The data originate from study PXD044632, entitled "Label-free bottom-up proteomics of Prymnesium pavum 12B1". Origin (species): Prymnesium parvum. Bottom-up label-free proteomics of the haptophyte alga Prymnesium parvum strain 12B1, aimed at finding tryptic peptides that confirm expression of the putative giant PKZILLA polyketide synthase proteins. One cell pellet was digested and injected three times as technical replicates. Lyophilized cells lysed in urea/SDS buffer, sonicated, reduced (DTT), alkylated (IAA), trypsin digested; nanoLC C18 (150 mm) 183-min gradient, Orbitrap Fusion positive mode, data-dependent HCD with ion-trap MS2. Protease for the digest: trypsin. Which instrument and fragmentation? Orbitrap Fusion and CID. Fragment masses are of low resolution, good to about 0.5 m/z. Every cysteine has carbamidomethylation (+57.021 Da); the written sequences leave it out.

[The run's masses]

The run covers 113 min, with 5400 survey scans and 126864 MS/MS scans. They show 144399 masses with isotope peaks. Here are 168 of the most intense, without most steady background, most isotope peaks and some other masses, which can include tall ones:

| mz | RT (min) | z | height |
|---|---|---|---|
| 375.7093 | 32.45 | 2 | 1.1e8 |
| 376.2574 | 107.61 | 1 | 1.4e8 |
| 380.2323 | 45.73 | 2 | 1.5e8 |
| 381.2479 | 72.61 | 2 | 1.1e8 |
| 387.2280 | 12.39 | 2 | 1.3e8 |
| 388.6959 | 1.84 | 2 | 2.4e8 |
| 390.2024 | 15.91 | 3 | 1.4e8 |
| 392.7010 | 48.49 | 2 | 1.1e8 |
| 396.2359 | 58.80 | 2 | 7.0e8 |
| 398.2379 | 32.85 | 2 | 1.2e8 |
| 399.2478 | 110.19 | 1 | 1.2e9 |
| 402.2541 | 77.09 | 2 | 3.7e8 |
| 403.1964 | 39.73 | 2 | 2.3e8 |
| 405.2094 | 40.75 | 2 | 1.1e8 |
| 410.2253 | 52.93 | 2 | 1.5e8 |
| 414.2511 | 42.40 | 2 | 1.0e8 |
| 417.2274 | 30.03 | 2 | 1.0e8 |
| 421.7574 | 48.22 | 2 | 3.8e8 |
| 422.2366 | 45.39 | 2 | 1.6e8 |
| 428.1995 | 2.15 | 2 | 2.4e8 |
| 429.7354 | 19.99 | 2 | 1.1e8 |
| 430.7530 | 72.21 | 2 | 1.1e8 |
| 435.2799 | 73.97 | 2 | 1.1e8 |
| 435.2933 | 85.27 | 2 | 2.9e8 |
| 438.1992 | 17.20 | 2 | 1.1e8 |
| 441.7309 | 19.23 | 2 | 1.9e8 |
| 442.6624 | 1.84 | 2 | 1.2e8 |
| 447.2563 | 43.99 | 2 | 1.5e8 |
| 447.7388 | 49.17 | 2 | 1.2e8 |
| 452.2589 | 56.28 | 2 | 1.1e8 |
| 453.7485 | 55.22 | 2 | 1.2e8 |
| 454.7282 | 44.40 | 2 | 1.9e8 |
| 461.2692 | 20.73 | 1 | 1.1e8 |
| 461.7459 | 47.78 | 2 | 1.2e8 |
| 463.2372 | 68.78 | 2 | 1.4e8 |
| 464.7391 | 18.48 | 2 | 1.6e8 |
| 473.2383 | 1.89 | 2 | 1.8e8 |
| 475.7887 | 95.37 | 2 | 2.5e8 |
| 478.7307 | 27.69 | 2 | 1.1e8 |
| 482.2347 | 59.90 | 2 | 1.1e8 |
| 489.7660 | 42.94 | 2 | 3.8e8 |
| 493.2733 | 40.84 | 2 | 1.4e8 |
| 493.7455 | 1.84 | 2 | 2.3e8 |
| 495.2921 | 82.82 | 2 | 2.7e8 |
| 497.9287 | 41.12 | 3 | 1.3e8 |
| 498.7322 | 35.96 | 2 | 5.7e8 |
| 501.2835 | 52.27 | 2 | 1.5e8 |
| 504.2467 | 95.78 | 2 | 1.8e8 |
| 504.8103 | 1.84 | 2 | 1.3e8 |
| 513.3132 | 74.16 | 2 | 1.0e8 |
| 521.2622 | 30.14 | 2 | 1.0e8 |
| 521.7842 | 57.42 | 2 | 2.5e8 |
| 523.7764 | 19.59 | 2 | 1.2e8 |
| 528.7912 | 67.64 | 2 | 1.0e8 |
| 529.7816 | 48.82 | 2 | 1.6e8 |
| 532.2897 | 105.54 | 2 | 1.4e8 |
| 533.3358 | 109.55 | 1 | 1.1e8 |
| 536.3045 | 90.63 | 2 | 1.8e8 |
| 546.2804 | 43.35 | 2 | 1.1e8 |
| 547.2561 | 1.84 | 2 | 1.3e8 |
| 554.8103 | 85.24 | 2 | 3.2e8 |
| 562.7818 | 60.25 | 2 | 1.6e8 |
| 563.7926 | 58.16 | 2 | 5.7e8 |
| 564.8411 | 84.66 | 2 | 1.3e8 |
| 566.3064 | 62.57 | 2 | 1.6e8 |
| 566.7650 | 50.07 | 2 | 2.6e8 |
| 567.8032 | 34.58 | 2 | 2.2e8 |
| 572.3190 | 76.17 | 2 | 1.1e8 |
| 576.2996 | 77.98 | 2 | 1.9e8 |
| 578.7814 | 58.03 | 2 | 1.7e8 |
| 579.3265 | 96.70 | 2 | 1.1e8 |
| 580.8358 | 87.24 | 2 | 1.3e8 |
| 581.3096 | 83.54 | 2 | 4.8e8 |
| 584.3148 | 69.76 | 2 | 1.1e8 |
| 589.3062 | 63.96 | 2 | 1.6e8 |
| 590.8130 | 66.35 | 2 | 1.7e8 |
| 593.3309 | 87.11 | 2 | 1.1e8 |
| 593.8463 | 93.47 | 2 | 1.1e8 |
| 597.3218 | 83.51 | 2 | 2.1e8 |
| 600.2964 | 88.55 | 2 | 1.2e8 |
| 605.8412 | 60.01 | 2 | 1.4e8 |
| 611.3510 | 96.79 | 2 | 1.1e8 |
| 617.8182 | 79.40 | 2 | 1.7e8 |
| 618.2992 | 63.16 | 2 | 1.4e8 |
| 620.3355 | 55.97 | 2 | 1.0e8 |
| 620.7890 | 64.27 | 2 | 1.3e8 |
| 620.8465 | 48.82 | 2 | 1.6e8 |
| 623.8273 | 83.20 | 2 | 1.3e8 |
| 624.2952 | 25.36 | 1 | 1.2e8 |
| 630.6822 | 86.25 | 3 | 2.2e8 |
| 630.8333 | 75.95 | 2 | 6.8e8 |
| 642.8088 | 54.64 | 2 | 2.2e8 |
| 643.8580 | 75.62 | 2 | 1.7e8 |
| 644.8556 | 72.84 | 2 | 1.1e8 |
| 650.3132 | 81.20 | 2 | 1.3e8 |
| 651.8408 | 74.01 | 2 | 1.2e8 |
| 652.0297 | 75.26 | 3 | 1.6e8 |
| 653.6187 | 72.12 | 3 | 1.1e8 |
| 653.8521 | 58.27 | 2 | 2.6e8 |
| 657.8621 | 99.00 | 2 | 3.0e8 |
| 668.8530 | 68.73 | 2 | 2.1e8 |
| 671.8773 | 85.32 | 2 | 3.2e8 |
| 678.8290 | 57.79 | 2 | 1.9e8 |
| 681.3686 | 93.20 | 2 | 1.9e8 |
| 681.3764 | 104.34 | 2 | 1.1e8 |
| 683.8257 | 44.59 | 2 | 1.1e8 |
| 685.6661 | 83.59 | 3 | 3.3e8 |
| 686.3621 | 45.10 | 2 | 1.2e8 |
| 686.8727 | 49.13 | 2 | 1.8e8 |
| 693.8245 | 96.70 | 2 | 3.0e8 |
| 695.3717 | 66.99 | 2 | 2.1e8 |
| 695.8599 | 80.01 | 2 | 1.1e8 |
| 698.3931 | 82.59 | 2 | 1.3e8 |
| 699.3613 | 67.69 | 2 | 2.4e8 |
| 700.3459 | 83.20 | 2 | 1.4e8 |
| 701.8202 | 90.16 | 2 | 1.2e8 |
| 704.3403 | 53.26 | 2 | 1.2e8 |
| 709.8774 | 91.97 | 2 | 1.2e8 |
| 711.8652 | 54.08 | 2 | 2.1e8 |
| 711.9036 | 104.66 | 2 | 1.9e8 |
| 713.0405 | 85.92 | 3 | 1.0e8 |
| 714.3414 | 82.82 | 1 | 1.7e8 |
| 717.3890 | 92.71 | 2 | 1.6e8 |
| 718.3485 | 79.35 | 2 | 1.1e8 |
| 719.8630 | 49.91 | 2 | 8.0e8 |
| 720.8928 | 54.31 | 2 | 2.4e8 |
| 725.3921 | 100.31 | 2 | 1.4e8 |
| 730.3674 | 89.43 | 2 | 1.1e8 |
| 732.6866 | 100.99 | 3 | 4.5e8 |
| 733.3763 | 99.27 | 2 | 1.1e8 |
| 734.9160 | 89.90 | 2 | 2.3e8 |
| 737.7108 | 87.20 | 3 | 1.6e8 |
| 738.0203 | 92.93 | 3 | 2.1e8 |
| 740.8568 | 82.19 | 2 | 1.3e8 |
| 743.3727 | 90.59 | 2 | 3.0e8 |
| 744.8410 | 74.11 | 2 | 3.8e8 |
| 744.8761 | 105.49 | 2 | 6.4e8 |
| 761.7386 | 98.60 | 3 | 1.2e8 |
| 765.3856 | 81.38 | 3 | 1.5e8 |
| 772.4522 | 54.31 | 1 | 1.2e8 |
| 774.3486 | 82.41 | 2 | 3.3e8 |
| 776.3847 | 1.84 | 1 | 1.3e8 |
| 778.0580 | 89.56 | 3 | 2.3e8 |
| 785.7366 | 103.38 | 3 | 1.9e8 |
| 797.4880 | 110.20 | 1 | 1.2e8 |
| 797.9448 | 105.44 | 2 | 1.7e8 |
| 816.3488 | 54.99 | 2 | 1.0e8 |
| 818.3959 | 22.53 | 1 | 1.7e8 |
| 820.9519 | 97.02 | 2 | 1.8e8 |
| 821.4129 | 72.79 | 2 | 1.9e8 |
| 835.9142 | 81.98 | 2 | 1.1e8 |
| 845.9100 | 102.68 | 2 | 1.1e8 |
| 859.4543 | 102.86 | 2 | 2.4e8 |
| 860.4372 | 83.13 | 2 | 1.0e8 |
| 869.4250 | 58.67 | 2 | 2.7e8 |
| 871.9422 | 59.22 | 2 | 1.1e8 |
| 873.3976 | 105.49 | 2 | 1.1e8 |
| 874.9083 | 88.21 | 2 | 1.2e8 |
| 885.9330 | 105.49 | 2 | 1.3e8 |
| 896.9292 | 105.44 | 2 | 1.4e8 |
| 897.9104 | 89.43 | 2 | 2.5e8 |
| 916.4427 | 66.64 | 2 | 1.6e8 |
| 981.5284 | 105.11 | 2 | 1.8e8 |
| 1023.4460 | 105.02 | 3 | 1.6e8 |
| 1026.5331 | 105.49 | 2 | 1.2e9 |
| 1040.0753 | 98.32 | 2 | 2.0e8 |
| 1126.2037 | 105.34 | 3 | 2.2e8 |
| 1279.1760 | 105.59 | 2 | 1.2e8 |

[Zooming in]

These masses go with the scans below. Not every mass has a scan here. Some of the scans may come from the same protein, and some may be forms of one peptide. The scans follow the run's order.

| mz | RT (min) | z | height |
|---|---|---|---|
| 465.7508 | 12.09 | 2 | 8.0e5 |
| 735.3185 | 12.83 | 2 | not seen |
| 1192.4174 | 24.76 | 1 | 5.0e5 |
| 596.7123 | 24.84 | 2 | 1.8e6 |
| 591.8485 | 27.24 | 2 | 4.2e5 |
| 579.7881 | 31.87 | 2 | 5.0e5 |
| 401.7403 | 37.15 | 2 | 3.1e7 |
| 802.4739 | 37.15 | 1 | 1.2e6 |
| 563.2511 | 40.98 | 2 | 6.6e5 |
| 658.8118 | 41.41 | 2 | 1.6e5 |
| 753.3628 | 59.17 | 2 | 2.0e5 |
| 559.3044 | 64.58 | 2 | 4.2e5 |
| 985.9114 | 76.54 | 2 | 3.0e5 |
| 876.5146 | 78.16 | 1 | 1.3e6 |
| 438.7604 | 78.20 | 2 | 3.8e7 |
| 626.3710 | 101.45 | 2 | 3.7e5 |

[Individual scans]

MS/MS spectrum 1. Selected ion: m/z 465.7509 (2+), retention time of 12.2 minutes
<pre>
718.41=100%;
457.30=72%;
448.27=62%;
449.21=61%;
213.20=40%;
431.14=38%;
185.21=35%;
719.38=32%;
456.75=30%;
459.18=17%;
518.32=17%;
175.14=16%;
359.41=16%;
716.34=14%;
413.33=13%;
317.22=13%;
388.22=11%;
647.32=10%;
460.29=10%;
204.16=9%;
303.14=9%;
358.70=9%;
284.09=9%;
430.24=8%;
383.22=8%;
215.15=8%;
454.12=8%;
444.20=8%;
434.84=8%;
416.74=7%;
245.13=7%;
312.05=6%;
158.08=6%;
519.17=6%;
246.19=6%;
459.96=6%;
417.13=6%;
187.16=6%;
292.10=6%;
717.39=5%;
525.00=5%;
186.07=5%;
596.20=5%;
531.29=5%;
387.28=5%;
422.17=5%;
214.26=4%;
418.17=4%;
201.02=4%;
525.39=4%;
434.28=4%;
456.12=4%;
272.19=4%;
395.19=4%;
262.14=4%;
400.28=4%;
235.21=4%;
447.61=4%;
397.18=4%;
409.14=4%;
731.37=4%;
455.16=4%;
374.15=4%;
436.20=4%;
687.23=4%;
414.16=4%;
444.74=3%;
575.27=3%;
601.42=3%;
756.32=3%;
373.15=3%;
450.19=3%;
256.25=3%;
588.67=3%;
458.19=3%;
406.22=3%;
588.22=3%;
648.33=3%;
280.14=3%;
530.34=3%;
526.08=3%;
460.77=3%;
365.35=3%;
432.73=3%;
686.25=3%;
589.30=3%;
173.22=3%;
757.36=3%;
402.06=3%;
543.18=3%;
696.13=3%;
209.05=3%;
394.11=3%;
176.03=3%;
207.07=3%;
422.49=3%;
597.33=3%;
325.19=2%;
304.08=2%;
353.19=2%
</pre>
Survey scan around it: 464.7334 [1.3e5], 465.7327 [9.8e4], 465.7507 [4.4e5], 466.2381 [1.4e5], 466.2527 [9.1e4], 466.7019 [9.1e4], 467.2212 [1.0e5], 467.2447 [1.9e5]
Marked peaks:
175.14  y1
303.14  y2
431.14  y3
518.32  y4
647.32  y5
718.41  y6
213.20  b2
284.09  b3
756.32  b7
158.08  y1-NH3
185.21  a2
256.25  a3
413.33  b4 or y3-H2O
456.75  precursor-H2O++
519.17  y4 isotope
648.33  y5 isotope
719.38  y6 isotope
Proposed sequence: LVAESQQR 99%
From: WW domain-containing protein (AB1Y20_008113, A0AB34IVN4)

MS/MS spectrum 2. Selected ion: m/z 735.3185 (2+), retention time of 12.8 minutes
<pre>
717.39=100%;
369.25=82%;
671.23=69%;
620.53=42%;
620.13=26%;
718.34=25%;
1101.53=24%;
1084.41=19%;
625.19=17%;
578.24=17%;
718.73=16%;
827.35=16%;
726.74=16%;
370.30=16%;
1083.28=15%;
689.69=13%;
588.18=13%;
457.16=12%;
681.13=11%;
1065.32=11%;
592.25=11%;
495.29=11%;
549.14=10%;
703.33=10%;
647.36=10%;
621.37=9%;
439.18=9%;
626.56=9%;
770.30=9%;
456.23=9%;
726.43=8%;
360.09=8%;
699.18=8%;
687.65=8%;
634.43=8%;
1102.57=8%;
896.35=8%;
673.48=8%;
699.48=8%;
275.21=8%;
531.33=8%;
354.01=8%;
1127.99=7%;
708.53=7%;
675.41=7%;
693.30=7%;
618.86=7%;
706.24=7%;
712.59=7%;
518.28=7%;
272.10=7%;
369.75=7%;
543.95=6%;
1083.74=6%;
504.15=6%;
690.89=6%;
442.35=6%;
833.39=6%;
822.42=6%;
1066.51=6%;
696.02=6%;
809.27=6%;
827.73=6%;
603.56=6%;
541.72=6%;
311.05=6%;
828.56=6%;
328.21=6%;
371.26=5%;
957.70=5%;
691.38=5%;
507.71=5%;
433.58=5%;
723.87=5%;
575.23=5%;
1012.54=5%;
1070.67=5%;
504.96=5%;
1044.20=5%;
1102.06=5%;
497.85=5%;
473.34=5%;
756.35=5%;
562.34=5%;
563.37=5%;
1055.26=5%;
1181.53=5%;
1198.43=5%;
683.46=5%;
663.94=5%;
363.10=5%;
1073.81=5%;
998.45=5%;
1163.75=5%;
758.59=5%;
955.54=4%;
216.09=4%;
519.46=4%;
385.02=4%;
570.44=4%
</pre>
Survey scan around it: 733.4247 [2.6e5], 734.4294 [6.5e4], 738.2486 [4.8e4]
Marked peaks:
272.10  y2
369.25  y3
626.56  y6
683.46  y7
770.30  y8
827.35  y9
457.16  b8
1101.53  b16
1198.43  b17
439.18  b8-H2O
625.19  b10-H2O
1083.28  b16-H2O
726.43  precursor-H2O++
Proposed sequence: GGGGGGGGGEGSGEGAPPR 99%
From: WW domain-containing protein (AB1Y20_008113, A0AB34IVN4)

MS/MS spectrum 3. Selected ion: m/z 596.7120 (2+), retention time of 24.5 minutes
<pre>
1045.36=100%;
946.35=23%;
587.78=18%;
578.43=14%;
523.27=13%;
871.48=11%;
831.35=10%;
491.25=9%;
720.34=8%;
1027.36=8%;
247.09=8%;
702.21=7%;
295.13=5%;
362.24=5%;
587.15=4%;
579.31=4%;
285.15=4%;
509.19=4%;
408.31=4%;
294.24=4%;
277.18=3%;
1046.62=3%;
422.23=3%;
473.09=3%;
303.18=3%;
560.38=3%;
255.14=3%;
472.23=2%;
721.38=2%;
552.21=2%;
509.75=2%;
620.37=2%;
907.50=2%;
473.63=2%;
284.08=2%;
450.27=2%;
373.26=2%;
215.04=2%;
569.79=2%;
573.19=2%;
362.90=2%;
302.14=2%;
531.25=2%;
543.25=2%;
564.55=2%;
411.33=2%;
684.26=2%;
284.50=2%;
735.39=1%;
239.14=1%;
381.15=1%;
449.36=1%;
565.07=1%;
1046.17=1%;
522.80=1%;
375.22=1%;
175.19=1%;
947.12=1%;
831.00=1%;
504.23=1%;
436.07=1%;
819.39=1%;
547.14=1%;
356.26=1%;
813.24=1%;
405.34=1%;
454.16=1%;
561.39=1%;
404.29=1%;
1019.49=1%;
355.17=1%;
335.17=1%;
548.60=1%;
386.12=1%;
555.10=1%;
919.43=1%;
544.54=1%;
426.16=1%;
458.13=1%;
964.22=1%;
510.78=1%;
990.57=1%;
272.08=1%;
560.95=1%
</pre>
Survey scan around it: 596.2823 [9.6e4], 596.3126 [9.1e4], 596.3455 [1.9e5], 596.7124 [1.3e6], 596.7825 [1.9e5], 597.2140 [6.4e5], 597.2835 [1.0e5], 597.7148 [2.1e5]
Marked peaks:
247.09  y2
362.24  y3
491.25  y4
620.37  y5
907.50  y8
702.21  b9
831.35  b10
946.35  b11
1045.36  b12
1027.36  b12-H2O
587.78  precursor-H2O++
1046.17  b12 isotope
Proposed sequence: GGGGGGDDEEDVE 99%
From: 40S ribosomal protein S9 (AB1Y20_003902, A0AB34J926)

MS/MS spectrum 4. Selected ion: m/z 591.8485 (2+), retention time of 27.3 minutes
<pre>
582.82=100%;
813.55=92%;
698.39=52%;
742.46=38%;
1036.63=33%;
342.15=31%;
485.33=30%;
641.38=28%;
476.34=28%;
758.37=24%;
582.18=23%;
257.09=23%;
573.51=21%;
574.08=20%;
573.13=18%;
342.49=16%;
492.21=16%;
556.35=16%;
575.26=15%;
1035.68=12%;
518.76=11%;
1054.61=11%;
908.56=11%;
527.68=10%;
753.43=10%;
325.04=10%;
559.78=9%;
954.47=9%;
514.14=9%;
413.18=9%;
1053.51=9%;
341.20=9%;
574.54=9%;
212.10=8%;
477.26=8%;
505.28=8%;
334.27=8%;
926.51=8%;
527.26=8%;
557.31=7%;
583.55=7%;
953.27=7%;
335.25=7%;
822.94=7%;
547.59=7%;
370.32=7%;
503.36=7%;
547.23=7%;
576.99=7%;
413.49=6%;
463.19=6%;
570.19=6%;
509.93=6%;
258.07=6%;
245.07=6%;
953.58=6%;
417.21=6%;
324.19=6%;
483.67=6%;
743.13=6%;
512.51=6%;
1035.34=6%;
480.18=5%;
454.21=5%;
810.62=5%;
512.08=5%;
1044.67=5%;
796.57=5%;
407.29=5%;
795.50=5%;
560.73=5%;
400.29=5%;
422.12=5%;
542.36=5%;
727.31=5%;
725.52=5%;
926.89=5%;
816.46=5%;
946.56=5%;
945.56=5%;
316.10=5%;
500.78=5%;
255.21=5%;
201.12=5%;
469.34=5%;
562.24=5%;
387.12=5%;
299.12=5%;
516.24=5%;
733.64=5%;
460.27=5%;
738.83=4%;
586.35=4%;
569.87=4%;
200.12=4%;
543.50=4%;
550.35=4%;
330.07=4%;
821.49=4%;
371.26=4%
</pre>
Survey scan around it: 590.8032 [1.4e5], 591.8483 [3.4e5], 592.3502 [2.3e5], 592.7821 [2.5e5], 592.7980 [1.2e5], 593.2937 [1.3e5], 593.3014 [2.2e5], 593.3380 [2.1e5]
Marked peaks:
485.33  y4
641.38  y5
742.46  y6
813.55  y7
926.51  y8
492.21  y9++
1054.61  y10
556.35  y11++
200.12  b3
257.09  b4
542.36  b7
698.39  b8
908.56  b10
1036.63  b11
342.15  a5
518.76  b11++ or y10-H2O++
582.82  precursor-H2O++
Proposed sequence: AGAGIATRPLQK 99%
From: Erythromycin biosynthesis protein CIII-like C-terminal domain-containing protein (AB1Y20_020626, A0AB34JVQ3)

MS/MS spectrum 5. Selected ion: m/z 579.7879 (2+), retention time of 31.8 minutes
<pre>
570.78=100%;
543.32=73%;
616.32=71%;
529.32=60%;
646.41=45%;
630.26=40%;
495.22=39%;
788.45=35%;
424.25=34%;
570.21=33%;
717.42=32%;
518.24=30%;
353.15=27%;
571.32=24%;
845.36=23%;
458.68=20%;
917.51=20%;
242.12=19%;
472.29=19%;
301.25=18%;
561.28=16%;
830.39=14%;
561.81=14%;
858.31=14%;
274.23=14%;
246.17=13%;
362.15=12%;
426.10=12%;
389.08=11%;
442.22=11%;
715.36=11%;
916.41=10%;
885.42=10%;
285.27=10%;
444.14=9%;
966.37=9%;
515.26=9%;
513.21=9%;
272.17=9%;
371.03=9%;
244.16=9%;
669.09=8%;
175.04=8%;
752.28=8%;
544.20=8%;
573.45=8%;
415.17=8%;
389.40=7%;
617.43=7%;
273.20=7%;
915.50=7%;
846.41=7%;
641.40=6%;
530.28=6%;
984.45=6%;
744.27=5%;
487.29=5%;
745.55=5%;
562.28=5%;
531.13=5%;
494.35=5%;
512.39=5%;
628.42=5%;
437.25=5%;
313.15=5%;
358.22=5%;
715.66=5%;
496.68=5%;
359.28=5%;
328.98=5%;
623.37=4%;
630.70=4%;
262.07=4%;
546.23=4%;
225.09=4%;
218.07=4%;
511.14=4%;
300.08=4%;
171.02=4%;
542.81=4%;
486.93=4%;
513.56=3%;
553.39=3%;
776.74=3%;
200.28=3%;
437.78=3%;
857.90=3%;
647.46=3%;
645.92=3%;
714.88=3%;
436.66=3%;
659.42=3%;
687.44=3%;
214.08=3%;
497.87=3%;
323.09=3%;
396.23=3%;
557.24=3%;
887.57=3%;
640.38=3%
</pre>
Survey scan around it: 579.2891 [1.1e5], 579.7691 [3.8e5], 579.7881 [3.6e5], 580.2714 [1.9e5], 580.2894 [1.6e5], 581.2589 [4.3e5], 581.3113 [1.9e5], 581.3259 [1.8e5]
Marked peaks:
175.04  y1
274.23  y2
389.40  y3
518.24  y4
646.41  y5
717.42  y6
788.45  y7
916.41  y8
458.68  y8++
515.26  y9++
442.22  b4
513.21  b5
641.40  b6
885.42  b8
984.45  b9
628.42  y5-H2O
225.09  b2-H2O
353.15  b3-H2O
424.25  b4-H2O
495.22  b5-H2O
623.37  b6-H2O
570.78  precursor-H2O++
647.46  y5 isotope
Proposed sequence: ELQAAQEDVR 99%
From: WW domain-containing protein (AB1Y20_008113, A0AB34IVN4)

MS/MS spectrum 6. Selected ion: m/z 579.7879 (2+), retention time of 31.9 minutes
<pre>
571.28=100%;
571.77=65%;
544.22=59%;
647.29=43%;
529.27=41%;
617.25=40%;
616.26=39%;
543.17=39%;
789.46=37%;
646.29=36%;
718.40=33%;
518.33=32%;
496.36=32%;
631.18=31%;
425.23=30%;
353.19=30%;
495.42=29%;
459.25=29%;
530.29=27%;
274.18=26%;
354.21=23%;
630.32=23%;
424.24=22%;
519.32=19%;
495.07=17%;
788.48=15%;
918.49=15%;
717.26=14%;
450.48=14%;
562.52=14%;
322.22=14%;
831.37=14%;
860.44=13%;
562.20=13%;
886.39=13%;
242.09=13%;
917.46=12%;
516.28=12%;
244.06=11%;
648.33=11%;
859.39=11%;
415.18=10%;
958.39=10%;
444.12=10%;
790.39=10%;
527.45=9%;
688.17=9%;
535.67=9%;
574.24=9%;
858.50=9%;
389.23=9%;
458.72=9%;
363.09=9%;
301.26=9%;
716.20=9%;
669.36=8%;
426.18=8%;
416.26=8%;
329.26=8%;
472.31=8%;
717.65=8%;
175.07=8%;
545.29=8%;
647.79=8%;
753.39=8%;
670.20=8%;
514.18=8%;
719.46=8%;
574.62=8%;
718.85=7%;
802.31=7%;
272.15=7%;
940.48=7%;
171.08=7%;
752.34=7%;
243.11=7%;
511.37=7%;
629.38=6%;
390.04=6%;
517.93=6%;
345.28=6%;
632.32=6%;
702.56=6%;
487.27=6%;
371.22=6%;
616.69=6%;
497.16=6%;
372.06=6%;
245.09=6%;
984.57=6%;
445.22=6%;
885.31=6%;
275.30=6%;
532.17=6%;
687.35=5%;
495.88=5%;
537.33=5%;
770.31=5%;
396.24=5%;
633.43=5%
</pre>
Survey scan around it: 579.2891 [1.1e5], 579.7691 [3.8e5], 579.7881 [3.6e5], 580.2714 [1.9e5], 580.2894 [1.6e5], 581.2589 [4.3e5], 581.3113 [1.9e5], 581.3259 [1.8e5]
The same precursor as scan 5 and at about the same time. Shared peaks include that scan's y1, y2, y3, y4, y5, y6, y7 and y8++.
Marked peaks:
175.07  y1
274.18  y2
389.23  y3
518.33  y4
646.29  y5
717.26  y6
788.48  y7
458.72  y8++
885.31  b8
984.57  b9
629.38  y5-NH3
353.19  b3-H2O
424.24  b4-H2O
425.23  b4-NH3
752.34  b7-H2O
753.39  b7-NH3
571.77  precursor-NH3++
426.18  b4-NH3 isotope
Proposed sequence: ELQAAQEDVR 99%
From: WW domain-containing protein (AB1Y20_008113, A0AB34IVN4)

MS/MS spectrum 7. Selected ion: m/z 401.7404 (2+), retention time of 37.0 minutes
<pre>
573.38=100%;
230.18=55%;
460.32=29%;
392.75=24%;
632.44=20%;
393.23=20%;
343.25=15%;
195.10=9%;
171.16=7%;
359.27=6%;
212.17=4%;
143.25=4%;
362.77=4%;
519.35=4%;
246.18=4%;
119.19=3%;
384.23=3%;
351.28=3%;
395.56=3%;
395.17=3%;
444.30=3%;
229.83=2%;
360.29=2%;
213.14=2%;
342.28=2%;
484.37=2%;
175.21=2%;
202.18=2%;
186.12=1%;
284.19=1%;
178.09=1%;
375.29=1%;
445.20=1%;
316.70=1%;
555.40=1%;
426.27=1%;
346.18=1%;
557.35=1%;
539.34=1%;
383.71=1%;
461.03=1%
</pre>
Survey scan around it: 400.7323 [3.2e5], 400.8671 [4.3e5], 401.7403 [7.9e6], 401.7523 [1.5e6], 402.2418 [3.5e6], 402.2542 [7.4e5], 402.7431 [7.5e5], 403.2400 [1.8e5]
Marked peaks:
246.18  y2
359.27  y3
460.32  y4
573.38  y5
351.28  y6++
230.18  b2
343.25  b3
444.30  b4
557.35  b5
212.17  b2-H2O
392.75  precursor-H2O++
Proposed sequence: TQLTLAR 99%
From: 40S ribosomal protein S9 (AB1Y20_003902, A0AB34J926)

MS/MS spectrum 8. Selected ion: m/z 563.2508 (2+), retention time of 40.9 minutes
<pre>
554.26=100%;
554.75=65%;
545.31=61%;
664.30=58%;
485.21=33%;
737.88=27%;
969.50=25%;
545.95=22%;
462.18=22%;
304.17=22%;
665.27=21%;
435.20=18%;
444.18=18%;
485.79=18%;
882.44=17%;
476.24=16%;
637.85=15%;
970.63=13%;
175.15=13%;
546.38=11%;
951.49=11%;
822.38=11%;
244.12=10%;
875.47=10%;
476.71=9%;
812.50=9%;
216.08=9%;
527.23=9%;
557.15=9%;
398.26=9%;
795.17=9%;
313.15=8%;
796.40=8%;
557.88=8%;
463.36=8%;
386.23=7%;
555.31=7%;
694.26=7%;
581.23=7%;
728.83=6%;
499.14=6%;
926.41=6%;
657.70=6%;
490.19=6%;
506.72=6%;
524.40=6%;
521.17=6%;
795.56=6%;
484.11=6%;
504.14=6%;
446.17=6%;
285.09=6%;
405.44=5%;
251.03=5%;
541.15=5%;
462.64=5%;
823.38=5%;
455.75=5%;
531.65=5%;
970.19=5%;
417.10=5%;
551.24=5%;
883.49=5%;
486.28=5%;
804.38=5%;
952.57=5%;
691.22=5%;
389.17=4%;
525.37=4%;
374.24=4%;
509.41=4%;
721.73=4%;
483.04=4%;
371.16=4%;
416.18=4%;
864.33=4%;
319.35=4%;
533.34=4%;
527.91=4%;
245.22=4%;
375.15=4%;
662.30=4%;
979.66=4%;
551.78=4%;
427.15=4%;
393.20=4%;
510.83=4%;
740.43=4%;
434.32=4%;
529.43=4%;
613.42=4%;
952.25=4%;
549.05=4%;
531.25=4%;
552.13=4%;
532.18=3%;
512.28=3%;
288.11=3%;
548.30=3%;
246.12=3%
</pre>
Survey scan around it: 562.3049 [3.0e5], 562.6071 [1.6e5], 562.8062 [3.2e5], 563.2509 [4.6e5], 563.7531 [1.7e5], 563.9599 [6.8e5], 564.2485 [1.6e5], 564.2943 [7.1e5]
Marked peaks:
175.15  y1
304.17  y2
435.20  y3
664.30  y5
398.26  y6++
882.44  y7
969.50  y8
485.21  y8++
244.12  b3
462.18  b5
822.38  b8
951.49  b9
313.15  b4-H2O
444.18  b5-H2O
804.38  b8-H2O
216.08  a3
545.31  y4-H2O or b6-H2O
554.26  precursor-H2O++
665.27  y5 isotope
823.38  b8 isotope
883.49  y7 isotope
Proposed sequence: GVSSMTQMER 99%
From: Calmodulin (AB1Y20_013922, A0AB34IGR5)

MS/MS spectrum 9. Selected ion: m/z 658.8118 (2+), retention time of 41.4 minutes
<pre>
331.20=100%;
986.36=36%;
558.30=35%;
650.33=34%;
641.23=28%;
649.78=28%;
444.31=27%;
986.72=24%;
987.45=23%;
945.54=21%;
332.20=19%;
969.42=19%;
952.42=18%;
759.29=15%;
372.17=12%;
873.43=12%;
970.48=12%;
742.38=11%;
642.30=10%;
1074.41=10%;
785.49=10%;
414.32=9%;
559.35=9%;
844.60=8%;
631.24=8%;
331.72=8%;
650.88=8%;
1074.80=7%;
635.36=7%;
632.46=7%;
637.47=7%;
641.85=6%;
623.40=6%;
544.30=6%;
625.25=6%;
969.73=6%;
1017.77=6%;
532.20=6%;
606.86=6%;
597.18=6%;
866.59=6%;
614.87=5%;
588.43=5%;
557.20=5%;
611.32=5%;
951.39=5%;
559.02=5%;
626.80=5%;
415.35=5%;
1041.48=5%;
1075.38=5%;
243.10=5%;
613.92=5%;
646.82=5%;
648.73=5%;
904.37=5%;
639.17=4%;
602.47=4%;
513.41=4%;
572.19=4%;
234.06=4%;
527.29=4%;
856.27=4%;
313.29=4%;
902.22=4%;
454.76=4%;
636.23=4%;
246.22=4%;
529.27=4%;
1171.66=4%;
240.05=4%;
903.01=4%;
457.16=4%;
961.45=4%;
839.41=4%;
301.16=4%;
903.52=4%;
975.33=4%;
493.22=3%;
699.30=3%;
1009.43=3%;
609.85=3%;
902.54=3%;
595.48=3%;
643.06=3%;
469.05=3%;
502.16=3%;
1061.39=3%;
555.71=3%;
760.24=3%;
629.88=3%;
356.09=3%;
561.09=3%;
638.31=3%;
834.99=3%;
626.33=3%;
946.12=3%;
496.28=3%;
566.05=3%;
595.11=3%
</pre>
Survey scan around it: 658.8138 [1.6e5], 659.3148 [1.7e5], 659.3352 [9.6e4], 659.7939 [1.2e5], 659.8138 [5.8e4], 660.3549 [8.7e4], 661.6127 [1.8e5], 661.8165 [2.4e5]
Marked peaks:
331.20  y3
444.31  y4
558.30  y5
785.49  y7
945.54  y8
1074.41  y9
243.10  b3
372.17  b4
532.20  b5
759.29  b7
873.43  b8
986.36  b9
742.38  b7-NH3
969.42  b9-NH3
649.78  precursor-H2O++
760.24  b7 isotope
Proposed sequence: NGAECQVNLPSK 99%
From: Calmodulin (AB1Y20_013922, A0AB34IGR5)

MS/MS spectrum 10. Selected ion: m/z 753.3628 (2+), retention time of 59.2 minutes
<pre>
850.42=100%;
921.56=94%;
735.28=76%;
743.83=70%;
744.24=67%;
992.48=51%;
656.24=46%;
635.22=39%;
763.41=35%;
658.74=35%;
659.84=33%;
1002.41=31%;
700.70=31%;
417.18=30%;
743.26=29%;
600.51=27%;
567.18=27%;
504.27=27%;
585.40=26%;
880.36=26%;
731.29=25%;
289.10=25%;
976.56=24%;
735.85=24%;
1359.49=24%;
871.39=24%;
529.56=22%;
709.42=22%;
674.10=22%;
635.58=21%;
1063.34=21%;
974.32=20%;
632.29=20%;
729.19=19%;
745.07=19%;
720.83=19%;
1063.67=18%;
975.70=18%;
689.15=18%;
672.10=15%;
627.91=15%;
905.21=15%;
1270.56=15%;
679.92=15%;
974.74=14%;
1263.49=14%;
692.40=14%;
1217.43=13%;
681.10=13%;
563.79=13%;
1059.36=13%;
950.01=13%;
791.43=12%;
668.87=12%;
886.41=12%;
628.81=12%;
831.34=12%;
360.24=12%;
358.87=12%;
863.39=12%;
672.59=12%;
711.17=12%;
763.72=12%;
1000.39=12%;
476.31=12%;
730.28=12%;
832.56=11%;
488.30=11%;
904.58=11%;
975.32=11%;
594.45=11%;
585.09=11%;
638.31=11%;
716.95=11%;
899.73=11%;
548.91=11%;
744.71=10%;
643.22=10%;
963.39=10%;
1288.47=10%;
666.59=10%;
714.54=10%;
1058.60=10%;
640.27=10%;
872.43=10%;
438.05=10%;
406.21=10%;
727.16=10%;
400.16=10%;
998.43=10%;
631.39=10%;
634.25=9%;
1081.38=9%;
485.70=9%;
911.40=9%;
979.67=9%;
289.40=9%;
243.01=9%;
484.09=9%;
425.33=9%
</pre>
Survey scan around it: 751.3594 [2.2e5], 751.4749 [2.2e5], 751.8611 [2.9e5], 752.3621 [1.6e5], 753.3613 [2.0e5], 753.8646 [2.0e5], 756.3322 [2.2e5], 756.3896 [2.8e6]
Marked peaks:
289.10  y3
360.24  y4
417.18  y5
504.27  y6
635.22  y7
763.41  y8
850.42  y9
921.56  y10
992.48  y11
1063.34  y12
1263.49  y14
243.01  b2
585.40  b6
656.24  b7
743.26  b8
871.39  b9
1002.41  b10
1217.43  b13
1288.47  b14
400.16  y5-NH3
567.18  b6-H2O
638.31  b7-H2O
1270.56  b14-H2O
744.24  precursor-H2O++
872.43  b9 isotope
Proposed sequence: ELAEAAASQMSGAAAK 99%
From: WW domain-containing protein (AB1Y20_008113, A0AB34IVN4)

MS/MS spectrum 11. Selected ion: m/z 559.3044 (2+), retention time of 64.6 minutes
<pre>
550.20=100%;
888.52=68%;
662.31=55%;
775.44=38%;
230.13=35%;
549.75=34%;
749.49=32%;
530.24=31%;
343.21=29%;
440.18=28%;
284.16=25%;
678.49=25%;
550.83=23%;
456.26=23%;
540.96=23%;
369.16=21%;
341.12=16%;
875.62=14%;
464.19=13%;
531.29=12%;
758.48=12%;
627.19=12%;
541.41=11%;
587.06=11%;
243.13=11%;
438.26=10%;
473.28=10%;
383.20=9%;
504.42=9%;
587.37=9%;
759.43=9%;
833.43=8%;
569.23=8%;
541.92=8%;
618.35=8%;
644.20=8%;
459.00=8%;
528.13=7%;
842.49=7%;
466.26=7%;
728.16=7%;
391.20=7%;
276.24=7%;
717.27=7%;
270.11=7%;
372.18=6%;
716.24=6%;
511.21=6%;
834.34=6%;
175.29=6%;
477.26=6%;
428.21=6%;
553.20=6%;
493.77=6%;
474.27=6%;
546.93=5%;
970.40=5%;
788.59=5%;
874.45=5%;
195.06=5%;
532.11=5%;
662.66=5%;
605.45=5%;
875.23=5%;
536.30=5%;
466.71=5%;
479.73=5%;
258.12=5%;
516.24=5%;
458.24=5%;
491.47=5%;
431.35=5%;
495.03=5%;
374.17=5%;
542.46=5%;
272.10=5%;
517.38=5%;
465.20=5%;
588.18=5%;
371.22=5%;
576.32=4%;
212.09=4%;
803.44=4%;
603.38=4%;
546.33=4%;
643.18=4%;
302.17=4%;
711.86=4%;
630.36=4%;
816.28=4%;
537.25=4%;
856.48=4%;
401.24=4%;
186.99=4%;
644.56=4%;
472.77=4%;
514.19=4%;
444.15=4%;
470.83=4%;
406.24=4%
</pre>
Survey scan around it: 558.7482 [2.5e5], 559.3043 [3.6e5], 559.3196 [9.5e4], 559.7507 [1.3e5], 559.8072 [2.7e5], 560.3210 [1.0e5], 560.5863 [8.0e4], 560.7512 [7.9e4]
Marked peaks:
276.24  y2
391.20  y3
504.42  y4
662.31  y6
775.44  y7
888.52  y8
230.13  b2
343.21  b3
456.26  b4
842.49  b8
258.12  y2-H2O
374.17  y3-NH3
587.37  y5-H2O
758.48  y7-NH3
212.09  b2-H2O
438.26  b4-H2O
550.20  precursor-H2O++
588.18  y5-H2O isotope
Proposed sequence: TQLLGTLDEK 98%
From: Nucleotide-diphospho-sugar transferase domain-containing protein (AB1Y20_002810, A0AB34JCG7)

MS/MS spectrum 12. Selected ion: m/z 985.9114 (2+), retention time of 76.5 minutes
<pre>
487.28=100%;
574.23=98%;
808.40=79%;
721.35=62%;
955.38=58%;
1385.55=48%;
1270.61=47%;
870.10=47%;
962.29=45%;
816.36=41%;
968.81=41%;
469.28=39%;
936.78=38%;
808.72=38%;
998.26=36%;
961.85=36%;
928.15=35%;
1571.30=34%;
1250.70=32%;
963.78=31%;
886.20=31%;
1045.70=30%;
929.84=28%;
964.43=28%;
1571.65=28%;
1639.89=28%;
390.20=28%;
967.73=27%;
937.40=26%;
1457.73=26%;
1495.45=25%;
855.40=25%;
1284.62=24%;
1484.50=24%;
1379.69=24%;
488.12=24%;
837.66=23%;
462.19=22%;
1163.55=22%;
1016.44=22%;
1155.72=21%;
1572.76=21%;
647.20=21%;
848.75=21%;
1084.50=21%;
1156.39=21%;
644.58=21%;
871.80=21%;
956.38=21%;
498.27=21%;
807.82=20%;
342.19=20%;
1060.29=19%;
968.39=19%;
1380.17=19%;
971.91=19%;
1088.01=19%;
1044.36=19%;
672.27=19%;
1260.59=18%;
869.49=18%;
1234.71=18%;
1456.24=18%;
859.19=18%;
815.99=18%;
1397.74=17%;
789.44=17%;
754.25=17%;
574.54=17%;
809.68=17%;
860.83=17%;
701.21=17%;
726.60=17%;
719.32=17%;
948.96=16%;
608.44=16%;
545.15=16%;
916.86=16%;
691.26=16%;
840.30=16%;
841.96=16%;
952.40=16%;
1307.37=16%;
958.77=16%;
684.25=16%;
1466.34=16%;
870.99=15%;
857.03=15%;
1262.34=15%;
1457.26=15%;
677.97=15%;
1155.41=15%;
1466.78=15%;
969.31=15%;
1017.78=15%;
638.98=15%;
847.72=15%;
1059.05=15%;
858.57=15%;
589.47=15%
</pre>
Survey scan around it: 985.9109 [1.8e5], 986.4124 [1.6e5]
Marked peaks:
390.20  y4
487.28  y5
574.23  y6
721.35  y7
808.40  y8
955.38  y9
1084.50  y10
1155.41  y11
1270.61  y12
1385.55  y13
1571.65  y15
886.20  y17++
701.21  b7
816.36  b8
1016.44  b10
1163.55  b11
1484.50  b14
498.27  b5-NH3
684.25  b7-NH3
469.28  y5-H2O or y9-H2O++
488.12  y5 isotope
956.38  y9 isotope
1572.76  y15 isotope
Proposed sequence: EAAQDADDAEFSFSPGGEK 99%
From: WW domain-containing protein (AB1Y20_008113, A0AB34IVN4)

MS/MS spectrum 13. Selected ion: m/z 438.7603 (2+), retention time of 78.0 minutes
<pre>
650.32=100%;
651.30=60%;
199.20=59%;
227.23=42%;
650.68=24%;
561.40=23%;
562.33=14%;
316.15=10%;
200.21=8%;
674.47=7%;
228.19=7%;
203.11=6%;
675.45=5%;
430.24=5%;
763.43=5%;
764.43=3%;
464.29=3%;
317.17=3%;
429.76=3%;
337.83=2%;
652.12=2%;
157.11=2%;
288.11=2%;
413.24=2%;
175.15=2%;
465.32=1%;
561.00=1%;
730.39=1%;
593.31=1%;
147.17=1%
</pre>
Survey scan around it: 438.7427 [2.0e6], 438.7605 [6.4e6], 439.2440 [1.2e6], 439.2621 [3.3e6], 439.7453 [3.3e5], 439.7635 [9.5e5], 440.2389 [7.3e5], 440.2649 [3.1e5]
Marked peaks:
147.17  y1
464.29  y4
650.32  y6
763.43  y7
227.23  b2
413.24  b4
730.39  b7
199.20  a2
429.76  precursor-H2O++
465.32  y4 isotope
Proposed sequence: LIGEFGLK 99%
From: 40S ribosomal protein S9 (AB1Y20_003902, A0AB34J926)

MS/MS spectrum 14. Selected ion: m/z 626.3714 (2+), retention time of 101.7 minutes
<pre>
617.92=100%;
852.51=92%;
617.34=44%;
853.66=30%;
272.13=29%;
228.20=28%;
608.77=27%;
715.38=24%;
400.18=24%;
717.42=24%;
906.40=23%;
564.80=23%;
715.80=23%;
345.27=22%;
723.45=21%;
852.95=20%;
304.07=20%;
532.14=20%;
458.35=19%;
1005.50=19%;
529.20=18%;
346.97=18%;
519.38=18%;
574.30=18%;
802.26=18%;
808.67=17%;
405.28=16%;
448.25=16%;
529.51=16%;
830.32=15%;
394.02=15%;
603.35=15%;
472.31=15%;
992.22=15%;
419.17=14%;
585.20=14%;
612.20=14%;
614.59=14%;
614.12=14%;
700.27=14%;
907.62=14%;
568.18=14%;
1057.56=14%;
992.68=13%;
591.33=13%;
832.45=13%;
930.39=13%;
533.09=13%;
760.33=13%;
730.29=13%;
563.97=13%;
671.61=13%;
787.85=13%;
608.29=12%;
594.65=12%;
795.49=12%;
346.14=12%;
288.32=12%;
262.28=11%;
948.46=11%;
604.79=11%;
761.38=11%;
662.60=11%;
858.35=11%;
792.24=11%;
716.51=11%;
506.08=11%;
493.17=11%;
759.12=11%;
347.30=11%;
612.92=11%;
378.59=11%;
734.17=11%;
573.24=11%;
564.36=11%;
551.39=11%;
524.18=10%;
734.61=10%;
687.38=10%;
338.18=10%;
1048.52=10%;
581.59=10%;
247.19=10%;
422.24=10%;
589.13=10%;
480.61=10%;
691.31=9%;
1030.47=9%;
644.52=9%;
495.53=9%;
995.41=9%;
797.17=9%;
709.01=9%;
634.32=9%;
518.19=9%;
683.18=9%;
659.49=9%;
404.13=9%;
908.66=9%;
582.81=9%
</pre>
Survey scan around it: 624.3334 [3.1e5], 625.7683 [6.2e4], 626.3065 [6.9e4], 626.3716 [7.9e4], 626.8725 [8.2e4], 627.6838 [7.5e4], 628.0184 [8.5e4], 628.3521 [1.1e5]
Marked peaks:
288.32  y2
345.27  y3
458.35  y4
852.51  y8
272.13  b3
400.18  b4
723.45  b7
617.34  precursor-H2O++
Proposed sequence: GDVQPLLALGLR 98%
From: Erythromycin biosynthesis protein CIII-like C-terminal domain-containing protein (AB1Y20_020626, A0AB34JVQ3)

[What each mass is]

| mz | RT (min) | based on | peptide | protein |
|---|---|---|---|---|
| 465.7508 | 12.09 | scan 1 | LVAESQQR | WW domain-containing protein (A0AB34IVN4) |
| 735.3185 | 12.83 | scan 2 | GGGGGGGGGEGSGEGAPPR | WW domain-containing protein (A0AB34IVN4) |
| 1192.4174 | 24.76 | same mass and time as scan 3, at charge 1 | GGGGGGDDEEDVE | 40S ribosomal protein S9 (A0AB34J926) |
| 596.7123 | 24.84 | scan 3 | GGGGGGDDEEDVE | 40S ribosomal protein S9 (A0AB34J926) |
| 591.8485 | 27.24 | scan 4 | AGAGIATRPLQK | Erythromycin biosynthesis protein CIII-like C-terminal domain-containing protein (A0AB34JVQ3) |
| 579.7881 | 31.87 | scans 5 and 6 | ELQAAQEDVR | WW domain-containing protein (A0AB34IVN4) |
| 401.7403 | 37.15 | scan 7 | TQLTLAR | 40S ribosomal protein S9 (A0AB34J926) |
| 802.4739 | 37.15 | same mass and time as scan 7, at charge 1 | TQLTLAR | 40S ribosomal protein S9 (A0AB34J926) |
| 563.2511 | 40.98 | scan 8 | GVSSMTQMER | Calmodulin (A0AB34IGR5) |
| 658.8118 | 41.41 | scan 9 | NGAECQVNLPSK | Calmodulin (A0AB34IGR5) |
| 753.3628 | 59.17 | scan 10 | ELAEAAASQMSGAAAK | WW domain-containing protein (A0AB34IVN4) |
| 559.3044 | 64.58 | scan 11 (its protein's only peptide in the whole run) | TQLLGTLDEK | Nucleotide-diphospho-sugar transferase domain-containing protein (A0AB34JCG7) (rests on one peptide) |
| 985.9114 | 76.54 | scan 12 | EAAQDADDAEFSFSPGGEK | WW domain-containing protein (A0AB34IVN4) |
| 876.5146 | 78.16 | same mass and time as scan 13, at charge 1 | LIGEFGLK | 40S ribosomal protein S9 (A0AB34J926) |
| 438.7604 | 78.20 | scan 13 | LIGEFGLK | 40S ribosomal protein S9 (A0AB34J926) |
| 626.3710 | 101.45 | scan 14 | GDVQPLLALGLR | Erythromycin biosynthesis protein CIII-like C-terminal domain-containing protein (A0AB34JVQ3) |

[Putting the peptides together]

- Scans 1, 2, 5, 6, 10 and 12: 5 peptides of WW domain-containing protein (AB1Y20_008113, A0AB34IVN4). These scans cover residues 50-68, 131-140, 149-156, 277-292 and 771-789 of its 1107 residues.
- Scans 3, 7 and 13: 3 peptides of 40S ribosomal protein S9 (AB1Y20_003902, A0AB34J926). These scans cover residues 32-39, 47-53 and 183-195 of its 195 residues.
- Scans 4 and 14: 2 peptides of Erythromycin biosynthesis protein CIII-like C-terminal domain-containing protein (AB1Y20_020626, A0AB34JVQ3). These scans cover residues 16-27 and 397-408 of its 506 residues.
- Scans 8 and 9: 2 peptides of Calmodulin (AB1Y20_013922, A0AB34IGR5). These scans cover residues 36-45 and 211-222 of its 440 residues.